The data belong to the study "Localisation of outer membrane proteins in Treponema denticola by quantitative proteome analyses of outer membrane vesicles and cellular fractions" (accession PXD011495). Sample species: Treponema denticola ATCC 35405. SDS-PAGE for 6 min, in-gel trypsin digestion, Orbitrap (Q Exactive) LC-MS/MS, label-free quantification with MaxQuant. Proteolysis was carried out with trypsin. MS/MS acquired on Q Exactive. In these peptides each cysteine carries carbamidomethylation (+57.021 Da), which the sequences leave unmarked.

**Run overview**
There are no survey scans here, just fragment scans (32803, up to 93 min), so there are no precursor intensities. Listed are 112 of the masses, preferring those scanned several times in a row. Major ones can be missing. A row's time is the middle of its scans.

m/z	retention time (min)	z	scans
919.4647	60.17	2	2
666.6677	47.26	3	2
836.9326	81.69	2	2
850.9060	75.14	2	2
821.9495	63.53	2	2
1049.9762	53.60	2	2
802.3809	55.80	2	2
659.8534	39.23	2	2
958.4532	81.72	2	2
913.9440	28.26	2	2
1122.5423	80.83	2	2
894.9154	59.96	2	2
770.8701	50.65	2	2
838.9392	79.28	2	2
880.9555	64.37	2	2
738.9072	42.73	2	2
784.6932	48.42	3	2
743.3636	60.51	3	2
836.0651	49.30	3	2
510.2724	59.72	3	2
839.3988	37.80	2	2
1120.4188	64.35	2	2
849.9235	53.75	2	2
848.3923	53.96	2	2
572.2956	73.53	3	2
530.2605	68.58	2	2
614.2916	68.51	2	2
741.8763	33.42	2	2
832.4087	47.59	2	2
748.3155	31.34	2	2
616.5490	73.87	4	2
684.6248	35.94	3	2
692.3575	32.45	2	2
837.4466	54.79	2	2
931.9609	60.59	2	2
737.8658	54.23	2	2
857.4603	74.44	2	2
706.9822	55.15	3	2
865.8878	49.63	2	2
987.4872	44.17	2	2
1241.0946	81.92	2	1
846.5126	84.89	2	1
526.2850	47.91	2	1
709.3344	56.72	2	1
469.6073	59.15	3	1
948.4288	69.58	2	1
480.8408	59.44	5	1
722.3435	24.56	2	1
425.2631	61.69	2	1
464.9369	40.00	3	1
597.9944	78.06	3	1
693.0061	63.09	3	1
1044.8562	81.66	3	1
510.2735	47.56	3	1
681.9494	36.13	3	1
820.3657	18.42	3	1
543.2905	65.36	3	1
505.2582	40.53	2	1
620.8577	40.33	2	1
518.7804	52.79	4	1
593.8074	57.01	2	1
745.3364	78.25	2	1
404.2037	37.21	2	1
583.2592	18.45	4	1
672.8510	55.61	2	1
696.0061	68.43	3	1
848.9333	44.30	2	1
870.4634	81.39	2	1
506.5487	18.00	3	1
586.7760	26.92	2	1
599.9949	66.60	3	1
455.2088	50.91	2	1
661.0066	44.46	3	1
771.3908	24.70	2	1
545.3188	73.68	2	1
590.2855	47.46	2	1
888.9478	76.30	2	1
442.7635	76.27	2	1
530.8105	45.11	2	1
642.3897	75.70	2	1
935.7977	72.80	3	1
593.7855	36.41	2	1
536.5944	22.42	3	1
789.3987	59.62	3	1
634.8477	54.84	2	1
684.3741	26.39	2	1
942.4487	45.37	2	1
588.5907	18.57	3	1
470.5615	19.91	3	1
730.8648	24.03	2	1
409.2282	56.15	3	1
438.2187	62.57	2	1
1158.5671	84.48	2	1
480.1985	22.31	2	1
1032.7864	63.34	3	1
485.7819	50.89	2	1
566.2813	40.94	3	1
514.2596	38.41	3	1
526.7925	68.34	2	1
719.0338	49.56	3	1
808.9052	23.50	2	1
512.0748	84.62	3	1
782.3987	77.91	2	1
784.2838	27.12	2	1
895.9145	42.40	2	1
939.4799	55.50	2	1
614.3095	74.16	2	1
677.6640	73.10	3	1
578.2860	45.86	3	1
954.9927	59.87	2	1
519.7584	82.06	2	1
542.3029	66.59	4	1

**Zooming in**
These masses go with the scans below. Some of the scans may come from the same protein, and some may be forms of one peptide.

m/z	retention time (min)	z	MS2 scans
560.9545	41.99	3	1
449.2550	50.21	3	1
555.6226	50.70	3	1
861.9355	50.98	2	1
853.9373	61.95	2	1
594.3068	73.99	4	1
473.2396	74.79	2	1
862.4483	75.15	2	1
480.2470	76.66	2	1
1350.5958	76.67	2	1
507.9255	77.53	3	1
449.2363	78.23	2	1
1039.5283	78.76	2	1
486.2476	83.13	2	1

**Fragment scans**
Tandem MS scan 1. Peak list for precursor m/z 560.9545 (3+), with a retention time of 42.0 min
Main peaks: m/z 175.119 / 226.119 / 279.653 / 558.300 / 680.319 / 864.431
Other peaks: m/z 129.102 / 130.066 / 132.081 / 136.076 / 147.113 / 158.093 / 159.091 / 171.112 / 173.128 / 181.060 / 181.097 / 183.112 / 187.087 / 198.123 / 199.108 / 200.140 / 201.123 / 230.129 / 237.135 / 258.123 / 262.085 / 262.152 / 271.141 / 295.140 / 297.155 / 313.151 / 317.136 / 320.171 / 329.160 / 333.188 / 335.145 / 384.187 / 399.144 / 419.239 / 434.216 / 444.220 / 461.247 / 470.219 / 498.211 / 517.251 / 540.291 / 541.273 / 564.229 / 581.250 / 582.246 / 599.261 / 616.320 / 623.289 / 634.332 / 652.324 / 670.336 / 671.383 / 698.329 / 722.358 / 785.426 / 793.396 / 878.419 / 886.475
Identified fragments: [(158.093, "y1-NH3+"), (171.112, "internal PT-CO"), (173.128, "internal VT-CO"), (175.119, "y1+"), (181.097, "internal PT-H2O"), (183.112, "internal VT-H2O"), (198.123, "internal PQ-CO"), (199.108, "internal PT"), (201.123, "internal VT"), (226.119, "internal PQ"), (237.135, "internal HV"), (262.085, "b2+"), (262.152, "y2+"), (271.141, "y5-NH3++"), (279.653, "y5++"), (295.140, "internal PTN-H2O"), (297.155, "internal PQA"), (313.151, "internal PTN"), (333.188, "y3+"), (335.145, "b3-CH4SO+"), (384.187, "internal PQAS"), (399.144, "b3+"), (434.216, "b4-CH4SO+"), (444.220, "y4-NH3+"), (461.247, "y4+"), (470.219, "a4+"), (498.211, "b4+"), (540.291, "y5-H2O+"), (541.273, "y5-NH3+"), (558.300, "y5+"), (581.250, "b5-H2O+"), (599.261, "b5+"), (634.332, "b6-CH4SO+"), (670.336, "a6+"), (671.383, "y6+"), (680.319, "b6-H2O+"), (698.329, "b6+"), (785.426, "y7+"), (878.419, "b8-H2O+"), (886.475, "y8+")]
Rank 1: NM[Oxidation]HVTVPTNIPQASR
P(correct): 99%
Source protein: Flagellar filament outer layer protein FlaA, putative (TDE_1408, Q73MU9)

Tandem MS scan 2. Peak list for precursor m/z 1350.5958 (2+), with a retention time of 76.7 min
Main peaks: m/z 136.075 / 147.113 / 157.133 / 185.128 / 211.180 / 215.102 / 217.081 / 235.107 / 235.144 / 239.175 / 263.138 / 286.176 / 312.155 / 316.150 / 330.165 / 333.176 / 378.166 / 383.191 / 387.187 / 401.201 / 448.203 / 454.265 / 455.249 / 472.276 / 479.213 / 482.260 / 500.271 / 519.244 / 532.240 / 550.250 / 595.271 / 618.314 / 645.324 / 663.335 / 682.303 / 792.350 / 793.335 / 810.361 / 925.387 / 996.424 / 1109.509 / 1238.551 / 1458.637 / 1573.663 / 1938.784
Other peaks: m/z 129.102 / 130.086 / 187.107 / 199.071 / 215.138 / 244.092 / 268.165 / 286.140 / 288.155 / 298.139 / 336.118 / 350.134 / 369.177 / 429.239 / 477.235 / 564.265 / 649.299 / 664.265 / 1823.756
Identified fragments: [(129.102, "y1-H2O+"), (130.086, "y1-NH3+"), (136.075, "imm(Y)"), (147.113, "y1+"), (157.133, "a2+"), (185.128, "b2+"), (187.107, "internal DV-CO"), (199.071, "internal TD-H2O"), (215.102, "internal DV"), (215.138, "internal LT"), (217.081, "internal TD"), (235.107, "internal SF"), (235.144, "internal VY-CO"), (244.092, "internal DQ"), (263.138, "internal VY"), (268.165, "b3-H2O+"), (286.176, "b3+"), (312.155, "internal LTD-H2O"), (316.150, "y3-NH3+"), (330.165, "internal LTD"), (333.176, "y3+"), (336.118, "internal YDG"), (350.134, "internal GYE"), (378.166, "internal DVY"), (383.191, "b4-H2O+"), (401.201, "b4+"), (448.203, "y4+"), (472.276, "a5+"), (477.235, "internal DVYV"), (479.213, "internal TDVY"), (482.260, "b5-H2O+"), (500.271, "b5+"), (595.271, "y5+"), (645.324, "b6-H2O+"), (663.335, "b6+"), (682.303, "y6+"), (792.350, "y7-H2O+"), (793.335, "y7-NH3+"), (810.361, "y7+"), (925.387, "y8+"), (996.424, "y9+"), (1109.509, "y10+"), (1238.551, "y11+"), (1458.637, "y13+"), (1573.663, "y14+"), (1823.756, "y16+"), (1938.784, "y17+")]
Rank 1: ALTDVYVDSYDGYELADQSFDGEK
P(correct): 99%
Source protein: Flagellar filament outer layer protein FlaA, putative (TDE_1408, Q73MU9)

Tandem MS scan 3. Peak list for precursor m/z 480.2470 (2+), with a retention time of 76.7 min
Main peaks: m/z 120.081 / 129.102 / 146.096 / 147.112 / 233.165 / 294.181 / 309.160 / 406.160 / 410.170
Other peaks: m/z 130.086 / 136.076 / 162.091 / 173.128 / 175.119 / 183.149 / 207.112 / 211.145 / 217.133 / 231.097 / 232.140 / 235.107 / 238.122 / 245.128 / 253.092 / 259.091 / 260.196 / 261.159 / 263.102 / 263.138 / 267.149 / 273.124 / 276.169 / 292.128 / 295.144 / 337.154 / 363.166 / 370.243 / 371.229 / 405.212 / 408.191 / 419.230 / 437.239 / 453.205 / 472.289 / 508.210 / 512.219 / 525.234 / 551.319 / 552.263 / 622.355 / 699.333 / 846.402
Identified fragments: [(120.081, "imm(F)"), (129.102, "y1-H2O+"), (130.086, "y1-NH3+"), (147.112, "y1+"), (231.097, "internal DE[Methyl]-CO"), (233.165, "a2+"), (235.107, "internal FD-CO"), (259.091, "internal DE[Methyl]"), (261.159, "b2+"), (263.102, "internal FD"), (267.149, "internal FF-CO"), (276.169, "y2-H2O+"), (294.181, "y2+"), (295.144, "internal FF"), (406.160, "internal FDE[Methyl]"), (410.170, "internal FFD"), (419.230, "y3-H2O+"), (437.239, "y3+"), (552.263, "y4+"), (699.333, "y5+"), (846.402, "y6+")]
Rank 1: IFFDE[Methyl]FK
P(correct): 90%
Source protein: Flagellar filament outer layer protein FlaA, putative (TDE_1408, Q73MU9)

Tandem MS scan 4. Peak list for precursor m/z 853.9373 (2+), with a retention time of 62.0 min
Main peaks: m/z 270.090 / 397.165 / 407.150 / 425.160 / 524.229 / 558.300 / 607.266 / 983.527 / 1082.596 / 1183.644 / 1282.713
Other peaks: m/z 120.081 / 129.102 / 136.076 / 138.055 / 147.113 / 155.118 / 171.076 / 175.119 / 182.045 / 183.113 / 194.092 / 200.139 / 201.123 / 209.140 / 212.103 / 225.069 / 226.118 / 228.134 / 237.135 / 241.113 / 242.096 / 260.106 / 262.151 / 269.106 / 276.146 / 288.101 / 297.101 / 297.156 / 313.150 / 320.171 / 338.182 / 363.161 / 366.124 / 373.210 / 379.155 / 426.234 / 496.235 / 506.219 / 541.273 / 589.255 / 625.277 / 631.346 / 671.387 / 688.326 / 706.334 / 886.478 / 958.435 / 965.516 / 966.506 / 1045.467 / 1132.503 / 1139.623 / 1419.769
Against scan 1, the neutral mass is about 26.02 Da heavier. The peaks in common include scan 1's y1+, y2+, y5+, y6+ and y8+. Shifted by that mass: that scan's b2+ to 288.101, b3+ to 425.160, b4+ to 524.229, b5+ to 625.277.
Identified fragments: [(175.119, "y1+"), (183.113, "internal VT-H2O"), (200.139, "internal NI-CO"), (201.123, "internal VT"), (209.140, "internal HV-CO"), (226.118, "internal PQ"), (228.134, "internal NI"), (237.135, "internal HV"), (241.113, "internal MH-CO"), (260.106, "a2+"), (262.151, "y2+"), (269.106, "internal MH"), (270.090, "b2-H2O+"), (288.101, "b2+"), (297.156, "internal PQA"), (313.150, "internal PTN"), (320.171, "internal HVT-H2O"), (338.182, "internal HVT"), (397.165, "a3+"), (407.150, "b3-H2O+"), (425.160, "b3+"), (426.234, "internal PTNI"), (496.235, "a4+"), (506.219, "b4-H2O+"), (524.229, "b4+"), (541.273, "y5-NH3+"), (558.300, "y5+"), (607.266, "b5-H2O+"), (625.277, "b5+"), (671.387, "y6+"), (706.334, "b6-H2O+"), (886.478, "y8+"), (965.516, "y9-H2O+"), (966.506, "y9-NH3+"), (983.527, "y9+"), (1082.596, "y10+"), (1183.644, "y11+"), (1282.713, "y12+"), (1419.769, "y13+")]
Rank 1: [Acetyl]-NMHVTVPTNIPQASR
P(correct): 85%
Not ruled out: something else [15%]
Source protein: Flagellar filament outer layer protein FlaA, putative (TDE_1408, Q73MU9)

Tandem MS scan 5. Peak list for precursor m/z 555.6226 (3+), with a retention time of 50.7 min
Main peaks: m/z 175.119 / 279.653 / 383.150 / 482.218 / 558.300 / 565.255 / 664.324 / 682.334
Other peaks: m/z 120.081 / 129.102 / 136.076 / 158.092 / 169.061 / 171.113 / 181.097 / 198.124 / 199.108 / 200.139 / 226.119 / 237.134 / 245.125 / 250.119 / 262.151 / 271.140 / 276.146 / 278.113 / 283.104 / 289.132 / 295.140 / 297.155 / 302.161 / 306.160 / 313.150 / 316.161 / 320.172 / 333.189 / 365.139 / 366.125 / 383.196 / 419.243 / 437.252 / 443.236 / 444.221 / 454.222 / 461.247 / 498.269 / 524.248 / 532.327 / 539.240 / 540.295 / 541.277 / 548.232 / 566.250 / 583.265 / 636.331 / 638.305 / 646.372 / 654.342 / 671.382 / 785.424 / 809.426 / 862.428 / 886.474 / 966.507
Relative to scan 1, this peptide measures about 16.00 Da lighter. Shared peaks include that scan's y2+, y3+, y4+, y5+, y5++, y6+, y7+ and y8+. Moved by the same mass: that scan's b3+ to 383.150, b4+ to 482.218, b5+ to 583.265, b6+ to 682.334.
Identified fragments: [(158.092, "y1-NH3+"), (171.113, "internal PT-CO"), (175.119, "y1+"), (181.097, "internal PT-H2O"), (198.124, "internal PQ-CO"), (199.108, "internal PT"), (226.119, "internal PQ"), (237.134, "internal HV"), (245.125, "y2-NH3+"), (262.151, "y2+"), (271.140, "y5-NH3++"), (279.653, "y5++"), (295.140, "internal PTN-H2O"), (297.155, "internal PQA"), (313.150, "internal PTN"), (316.161, "y3-NH3+"), (333.189, "y3+"), (365.139, "b3-H2O+"), (366.125, "b3-NH3+"), (383.150, "b3+"), (437.252, "internal HVTV"), (443.236, "y4-H2O+"), (444.221, "y4-NH3+"), (454.222, "a4+"), (461.247, "y4+"), (482.218, "b4+"), (541.277, "y5-NH3+"), (558.300, "y5+"), (565.255, "b5-H2O+"), (583.265, "b5+"), (654.342, "a6+"), (664.324, "b6-H2O+"), (671.382, "y6+"), (682.334, "b6+"), (785.424, "y7+"), (862.428, "b8-H2O+"), (886.474, "y8+"), (966.507, "y9-NH3+")]
Rank 1: NMHVTVPTNIPQASR
P(correct): 99%
Source protein: Flagellar filament outer layer protein FlaA, putative (TDE_1408, Q73MU9)

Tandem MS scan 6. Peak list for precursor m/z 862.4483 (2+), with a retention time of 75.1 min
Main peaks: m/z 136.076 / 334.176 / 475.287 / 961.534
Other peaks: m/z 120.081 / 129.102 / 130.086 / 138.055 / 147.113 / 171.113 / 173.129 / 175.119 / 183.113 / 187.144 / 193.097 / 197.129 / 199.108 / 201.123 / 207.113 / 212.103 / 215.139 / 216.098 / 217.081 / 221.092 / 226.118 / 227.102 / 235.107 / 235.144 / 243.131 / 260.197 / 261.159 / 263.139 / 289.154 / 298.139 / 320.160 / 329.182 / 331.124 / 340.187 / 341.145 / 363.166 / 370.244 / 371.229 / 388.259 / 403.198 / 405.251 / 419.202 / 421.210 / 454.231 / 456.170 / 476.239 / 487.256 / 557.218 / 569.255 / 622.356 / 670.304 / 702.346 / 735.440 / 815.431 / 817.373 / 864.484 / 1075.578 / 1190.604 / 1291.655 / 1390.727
Identified fragments: [(120.081, "imm(F)"), (129.102, "y1-H2O+"), (130.086, "y1-NH3+"), (136.076, "imm(Y)"), (147.113, "y1+"), (171.113, "b2+"), (173.129, "internal VT-CO"), (183.113, "internal VT-H2O"), (193.097, "internal GY-CO"), (199.108, "internal PE-CO"), (201.123, "internal VT"), (207.113, "internal FS-CO"), (212.103, "internal NP"), (216.098, "internal SQ"), (217.081, "internal TD"), (221.092, "internal GY"), (227.102, "internal PE"), (235.107, "internal FS"), (235.144, "internal YV-CO"), (260.197, "y2+"), (261.159, "internal LF"), (263.139, "internal YV"), (320.160, "internal GYV"), (329.182, "internal SQL"), (331.124, "internal TDN"), (334.176, "b3+"), (340.187, "internal PEL"), (341.145, "internal NPE"), (363.166, "internal FSQ"), (370.244, "y3-H2O+"), (371.229, "y3-NH3+"), (388.259, "y3+"), (421.210, "internal GYVT"), (454.231, "internal NPEL"), (456.170, "internal DNPE"), (475.287, "y4+"), (487.256, "internal PELF"), (622.356, "y5+"), (702.346, "internal PELFSQ"), (735.440, "y6+"), (864.484, "y7+"), (961.534, "y8+"), (1075.578, "y9+"), (1190.604, "y10+"), (1291.655, "y11+"), (1390.727, "y12+")]
Rank 1: IGYVTDNPELFSQLK
P(correct): 99%
Source protein: ABC transporter, ATP-binding protein (TDE_1689, Q73M22)

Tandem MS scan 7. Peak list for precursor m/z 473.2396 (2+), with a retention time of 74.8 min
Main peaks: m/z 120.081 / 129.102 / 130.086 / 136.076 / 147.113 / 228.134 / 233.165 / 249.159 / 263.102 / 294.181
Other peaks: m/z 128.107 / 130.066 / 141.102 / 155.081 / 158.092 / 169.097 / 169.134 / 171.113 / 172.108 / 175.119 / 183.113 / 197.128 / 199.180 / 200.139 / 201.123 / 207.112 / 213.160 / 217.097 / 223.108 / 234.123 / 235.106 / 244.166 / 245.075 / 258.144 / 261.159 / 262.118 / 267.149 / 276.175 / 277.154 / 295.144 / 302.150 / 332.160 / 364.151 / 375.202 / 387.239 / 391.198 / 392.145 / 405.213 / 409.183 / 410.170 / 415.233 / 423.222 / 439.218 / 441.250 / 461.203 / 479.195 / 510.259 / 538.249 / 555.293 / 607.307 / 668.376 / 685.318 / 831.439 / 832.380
Relative to scan 3, the neutral mass is about 14.01 Da lighter. The peaks in common include that scan's b2+, y1+ and y2+. Moved by the same mass: that scan's y3+ to 423.222, y4+ to 538.249, y5+ to 685.318, y6+ to 832.380.
Identified fragments: [(120.081, "imm(F)"), (129.102, "y1-H2O+"), (130.086, "y1-NH3+"), (147.113, "y1+"), (233.165, "a2+"), (261.159, "b2+"), (277.154, "y2-NH3+"), (294.181, "y2+"), (392.145, "internal FDE"), (405.213, "y3-H2O+"), (410.170, "internal FFD"), (423.222, "y3+"), (538.249, "y4+"), (685.318, "y5+"), (832.380, "y6+")]
Rank 1: IFFDEFK
P(correct): 99%
Source protein: Flagellar filament outer layer protein FlaA, putative (TDE_1408, Q73MU9)
Further peaks fit a co-eluting peptide: IYINFFK (2+), giving y3+ 441.250, y4+ 555.293, y5+ 668.376, y6+ 831.439

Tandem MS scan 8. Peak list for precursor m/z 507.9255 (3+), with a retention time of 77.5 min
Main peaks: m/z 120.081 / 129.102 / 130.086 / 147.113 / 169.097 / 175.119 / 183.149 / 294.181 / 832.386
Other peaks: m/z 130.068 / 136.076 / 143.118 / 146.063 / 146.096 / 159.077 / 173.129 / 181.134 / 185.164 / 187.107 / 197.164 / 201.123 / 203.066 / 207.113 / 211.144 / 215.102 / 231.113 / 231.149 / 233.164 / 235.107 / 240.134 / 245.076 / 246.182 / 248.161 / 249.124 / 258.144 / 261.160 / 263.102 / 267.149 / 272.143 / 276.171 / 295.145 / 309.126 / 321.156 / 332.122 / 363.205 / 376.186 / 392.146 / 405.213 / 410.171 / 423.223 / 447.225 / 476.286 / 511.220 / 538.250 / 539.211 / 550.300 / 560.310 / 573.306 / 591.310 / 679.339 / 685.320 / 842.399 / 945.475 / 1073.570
Compared with scan 7, this peptide measures about 576.29 Da heavier. The peaks in common include scan 7's y1+, y2+, y3+, y4+, y5+ and y6+.
Identified fragments: [(120.081, "imm(F)"), (129.102, "y1-H2O+"), (130.086, "y1-NH3+"), (147.113, "y1+"), (187.107, "a2+"), (215.102, "b2+"), (276.171, "y2-H2O+"), (294.181, "y2+"), (363.205, "internal SFK"), (392.146, "internal FDE"), (405.213, "y3-H2O+"), (410.171, "internal FFD"), (423.223, "y3+"), (476.286, "internal SFKI"), (538.250, "y4+"), (539.211, "internal FFDE"), (685.320, "y5+"), (832.386, "y6+"), (945.475, "y7+"), (1073.570, "y8+")]
Rank 1: VDSFKIFFDEFK
P(correct): 99%
Source protein: Flagellar filament outer layer protein FlaA, putative (TDE_1408, Q73MU9)

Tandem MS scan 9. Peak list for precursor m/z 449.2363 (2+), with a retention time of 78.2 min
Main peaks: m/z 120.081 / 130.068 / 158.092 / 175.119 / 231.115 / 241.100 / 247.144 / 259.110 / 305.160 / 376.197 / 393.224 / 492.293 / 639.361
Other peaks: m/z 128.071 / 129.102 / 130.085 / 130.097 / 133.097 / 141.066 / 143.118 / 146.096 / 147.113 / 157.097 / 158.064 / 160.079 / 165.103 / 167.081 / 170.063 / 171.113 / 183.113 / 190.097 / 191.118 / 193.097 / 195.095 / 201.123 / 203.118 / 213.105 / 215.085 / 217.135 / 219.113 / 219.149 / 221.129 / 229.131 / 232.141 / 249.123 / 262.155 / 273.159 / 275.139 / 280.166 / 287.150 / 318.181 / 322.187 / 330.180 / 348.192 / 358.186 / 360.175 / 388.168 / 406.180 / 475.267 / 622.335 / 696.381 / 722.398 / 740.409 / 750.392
Identified fragments: [(120.081, "imm(F)"), (130.068, "a1+"), (143.118, "internal VA-CO"), (158.064, "b1+"), (158.092, "y1-NH3+"), (171.113, "internal VA"), (175.119, "y1+"), (191.118, "internal AF-CO"), (219.113, "internal AF"), (219.149, "internal FV-CO"), (221.129, "internal TF-CO"), (231.115, "a2+"), (241.100, "b2-H2O+"), (247.144, "internal FV"), (249.123, "internal TF"), (259.110, "b2+"), (305.160, "y2-NH3+"), (318.181, "internal FVA"), (322.187, "y2+"), (330.180, "internal TFV-H2O"), (348.192, "internal TFV"), (376.197, "y3-NH3+"), (388.168, "b3-H2O+"), (393.224, "y3+"), (406.180, "b3+"), (475.267, "y4-NH3+"), (492.293, "y4+"), (622.335, "y5-NH3+"), (639.361, "y5+"), (722.398, "y6-H2O+"), (740.409, "y6+")]
Rank 1: [Delta:H(2)C(2)]-MTFVAFR
P(correct): 90%
Source protein: Flagellar filament outer layer protein FlaA, putative (TDE_1408, Q73MU9)

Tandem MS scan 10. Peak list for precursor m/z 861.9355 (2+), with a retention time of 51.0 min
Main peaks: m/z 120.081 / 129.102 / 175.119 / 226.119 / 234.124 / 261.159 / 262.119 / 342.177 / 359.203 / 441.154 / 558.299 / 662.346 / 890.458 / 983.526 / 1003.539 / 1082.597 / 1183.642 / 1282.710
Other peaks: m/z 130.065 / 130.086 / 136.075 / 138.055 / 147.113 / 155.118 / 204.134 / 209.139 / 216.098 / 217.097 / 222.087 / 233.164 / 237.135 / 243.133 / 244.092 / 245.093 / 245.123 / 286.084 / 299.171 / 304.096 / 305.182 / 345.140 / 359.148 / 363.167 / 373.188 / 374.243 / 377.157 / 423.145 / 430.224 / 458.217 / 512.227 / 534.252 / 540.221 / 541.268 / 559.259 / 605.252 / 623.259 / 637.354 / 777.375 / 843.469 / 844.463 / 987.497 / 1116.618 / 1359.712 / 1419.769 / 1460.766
Relative to scan 4, this peptide measures about 16.00 Da heavier. Shared peaks include that scan's y1+, y5+, y9+, y10+, y11+, y12+ and y13+. Moved by the same mass: scan 4's b2+ to 304.096, b3+ to 441.154, b4+ to 540.221.
Identified fragments: [(175.119, "y1+"), (245.123, "y2-NH3+"), (286.084, "b2-H2O+"), (304.096, "b2+"), (377.157, "b3-CH4SO+"), (423.145, "b3-H2O+"), (441.154, "b3+"), (512.227, "a4+"), (540.221, "b4+"), (541.268, "y5-NH3+"), (558.299, "y5+"), (623.259, "b5-H2O+"), (983.526, "y9+"), (1082.597, "y10+"), (1183.642, "y11+"), (1282.710, "y12+"), (1419.769, "y13+")]
Rank 1: [Acetyl]-NM[Oxidation]HVTVPTNIPQASR
P(correct): 80%
Not ruled out: something else [20%]
Source protein: Flagellar filament outer layer protein FlaA, putative (TDE_1408, Q73MU9), if the peptide is right

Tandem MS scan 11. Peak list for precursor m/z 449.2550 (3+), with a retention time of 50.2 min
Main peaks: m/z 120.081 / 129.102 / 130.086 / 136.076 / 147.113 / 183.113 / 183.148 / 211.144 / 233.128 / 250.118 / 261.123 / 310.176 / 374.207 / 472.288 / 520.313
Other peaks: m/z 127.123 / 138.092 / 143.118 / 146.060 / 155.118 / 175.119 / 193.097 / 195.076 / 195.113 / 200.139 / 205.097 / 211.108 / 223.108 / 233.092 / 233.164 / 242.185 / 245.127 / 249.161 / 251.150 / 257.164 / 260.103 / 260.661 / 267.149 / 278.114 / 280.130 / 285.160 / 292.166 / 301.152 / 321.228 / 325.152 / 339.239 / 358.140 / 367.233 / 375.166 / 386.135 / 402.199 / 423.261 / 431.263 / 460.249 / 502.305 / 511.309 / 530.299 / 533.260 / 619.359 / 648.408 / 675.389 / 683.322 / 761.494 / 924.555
Identified fragments: [(129.102, "y1-H2O+"), (130.086, "y1-NH3+"), (138.092, "y3++"), (147.113, "y1+"), (195.113, "y4++"), (502.305, "y5+")]
Rank 1: LCDRLAIINAGK via the M+2 peak
P(correct): 35%
Not ruled out: something else [65%]
Source protein: ABC transporter, ATP-binding protein (TDE_1689, Q73M22), if the peptide is right

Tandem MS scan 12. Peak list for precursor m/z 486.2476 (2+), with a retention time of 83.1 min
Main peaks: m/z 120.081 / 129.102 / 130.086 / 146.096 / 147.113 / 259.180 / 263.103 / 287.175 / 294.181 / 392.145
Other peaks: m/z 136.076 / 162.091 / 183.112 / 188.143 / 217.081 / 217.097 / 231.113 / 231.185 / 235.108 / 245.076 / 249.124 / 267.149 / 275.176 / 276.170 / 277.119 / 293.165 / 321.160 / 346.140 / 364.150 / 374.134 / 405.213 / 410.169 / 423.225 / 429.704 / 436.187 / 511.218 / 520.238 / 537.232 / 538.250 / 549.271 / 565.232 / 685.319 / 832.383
Against scan 7, the neutral mass is about 26.02 Da heavier. Shared peaks include that scan's y1+, y2+, y3+, y4+, y5+ and y6+. Moved by the same mass: scan 7's b2+ to 287.175.
Identified fragments: [(120.081, "imm(F)"), (129.102, "y1-H2O+"), (130.086, "y1-NH3+"), (147.113, "y1+"), (217.081, "internal DE-CO"), (235.108, "internal FD-CO"), (245.076, "internal DE"), (249.124, "internal EF-CO"), (259.180, "a2+"), (263.103, "internal FD"), (276.170, "y2-H2O+"), (277.119, "internal EF"), (287.175, "b2+"), (294.181, "y2+"), (374.134, "internal FDE-H2O"), (392.145, "internal FDE"), (405.213, "y3-H2O+"), (410.169, "internal FFD"), (423.225, "y3+"), (520.238, "y4-H2O+"), (538.250, "y4+"), (549.271, "b4+"), (685.319, "y5+"), (832.383, "y6+")]
Rank 1: [Delta:H(2)C(2)]-IFFDEFK
P(correct): 90%
Source protein: Flagellar filament outer layer protein FlaA, putative (TDE_1408, Q73MU9)

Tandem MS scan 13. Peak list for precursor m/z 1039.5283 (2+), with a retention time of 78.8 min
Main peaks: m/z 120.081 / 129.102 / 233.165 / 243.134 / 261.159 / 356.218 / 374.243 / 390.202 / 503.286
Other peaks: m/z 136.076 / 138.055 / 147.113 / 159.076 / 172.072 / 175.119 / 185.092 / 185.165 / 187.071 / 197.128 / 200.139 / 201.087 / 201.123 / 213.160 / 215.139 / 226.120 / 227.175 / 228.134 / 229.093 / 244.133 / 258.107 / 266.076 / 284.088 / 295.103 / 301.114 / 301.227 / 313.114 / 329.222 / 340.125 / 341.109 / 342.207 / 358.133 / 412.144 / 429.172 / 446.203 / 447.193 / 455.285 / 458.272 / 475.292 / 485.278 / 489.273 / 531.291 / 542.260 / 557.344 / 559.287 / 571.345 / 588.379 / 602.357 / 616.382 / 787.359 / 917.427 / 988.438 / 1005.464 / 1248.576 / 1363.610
Identified fragments: [(120.081, "imm(F)"), (159.076, "internal GE-CO"), (172.072, "internal GN"), (185.092, "internal PS"), (185.165, "internal LV-CO"), (187.071, "internal GE"), (200.139, "internal NL-CO"), (201.087, "y2-H2O+"), (213.160, "internal LV"), (215.139, "internal LE-CO"), (228.134, "internal NL"), (229.093, "internal GNG"), (233.165, "a2+"), (243.134, "internal LE"), (258.107, "y3-H2O+"), (261.159, "b2+"), (301.114, "internal NGE"), (356.218, "internal LEL"), (358.133, "internal GNGE"), (374.243, "b3+"), (390.202, "internal FLE"), (429.172, "y5-H2O+"), (446.203, "internal PSFN"), (455.285, "internal LELV"), (475.292, "a4+"), (485.278, "b4-H2O+"), (503.286, "b4+"), (542.260, "y6-H2O+"), (559.287, "internal PSFNL"), (988.438, "y10-NH3+"), (1005.464, "y10+"), (1248.576, "y12+"), (1363.610, "y13+")]
Rank 1: LFLELVDDKPSFNLGNGEA
P(correct): 90%
Source protein: ABC transporter, ATP-binding protein (TDE_1689, Q73M22)

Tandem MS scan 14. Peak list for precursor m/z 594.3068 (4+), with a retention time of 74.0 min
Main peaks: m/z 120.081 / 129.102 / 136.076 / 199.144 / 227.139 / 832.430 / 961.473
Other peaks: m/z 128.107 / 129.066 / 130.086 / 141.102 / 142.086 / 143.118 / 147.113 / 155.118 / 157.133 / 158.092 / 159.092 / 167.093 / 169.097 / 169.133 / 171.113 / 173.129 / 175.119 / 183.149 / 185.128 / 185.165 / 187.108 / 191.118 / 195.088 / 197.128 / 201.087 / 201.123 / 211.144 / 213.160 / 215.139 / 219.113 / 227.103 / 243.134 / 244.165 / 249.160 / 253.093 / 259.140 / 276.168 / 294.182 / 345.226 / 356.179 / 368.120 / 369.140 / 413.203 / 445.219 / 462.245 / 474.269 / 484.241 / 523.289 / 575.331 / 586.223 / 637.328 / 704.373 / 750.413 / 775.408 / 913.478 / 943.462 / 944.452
Identified fragments: -
Rank 1: not identified

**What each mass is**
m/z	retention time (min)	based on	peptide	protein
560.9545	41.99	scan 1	NM[Oxidation]HVTVPTNIPQASR	Flagellar filament outer layer protein FlaA, putative (Q73MU9)
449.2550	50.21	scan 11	LCDRLAIINAGK via the M+2 peak (only a guess)	ABC transporter, ATP-binding protein (Q73M22), if the peptide is right
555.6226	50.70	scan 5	NMHVTVPTNIPQASR	Flagellar filament outer layer protein FlaA, putative (Q73MU9)
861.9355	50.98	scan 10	[Acetyl]-NM[Oxidation]HVTVPTNIPQASR (uncertain)	Flagellar filament outer layer protein FlaA, putative (Q73MU9), if the peptide is right
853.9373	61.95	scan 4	[Acetyl]-NMHVTVPTNIPQASR	Flagellar filament outer layer protein FlaA, putative (Q73MU9)
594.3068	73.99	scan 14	unknown	-
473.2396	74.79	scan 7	IFFDEFK	Flagellar filament outer layer protein FlaA, putative (Q73MU9)
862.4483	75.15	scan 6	IGYVTDNPELFSQLK	ABC transporter, ATP-binding protein (Q73M22)
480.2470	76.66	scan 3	IFFDE[Methyl]FK	Flagellar filament outer layer protein FlaA, putative (Q73MU9)
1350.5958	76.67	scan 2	ALTDVYVDSYDGYELADQSFDGEK	Flagellar filament outer layer protein FlaA, putative (Q73MU9)
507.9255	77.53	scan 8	VDSFKIFFDEFK	Flagellar filament outer layer protein FlaA, putative (Q73MU9)
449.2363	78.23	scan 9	[Delta:H(2)C(2)]-MTFVAFR	Flagellar filament outer layer protein FlaA, putative (Q73MU9)
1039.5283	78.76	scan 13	LFLELVDDKPSFNLGNGEA	ABC transporter, ATP-binding protein (Q73M22)
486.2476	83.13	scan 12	[Delta:H(2)C(2)]-IFFDEFK	Flagellar filament outer layer protein FlaA, putative (Q73MU9)

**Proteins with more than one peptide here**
- Scans 1, 2, 3, 4, 5, 7, 8, 9 and 12: 5 peptides of Flagellar filament outer layer protein FlaA, putative (TDE_1408, Q73MU9). These scans cover residues 162-176, 184-190 and 199-234 of its 236 residues. Scan 10 may belong here too.
- Scans 6 and 13: 2 peptides of ABC transporter, ATP-binding protein (TDE_1689, Q73M22). These scans cover residues 78-92 and 234-252 of its 252 residues. Scan 11 may belong here too.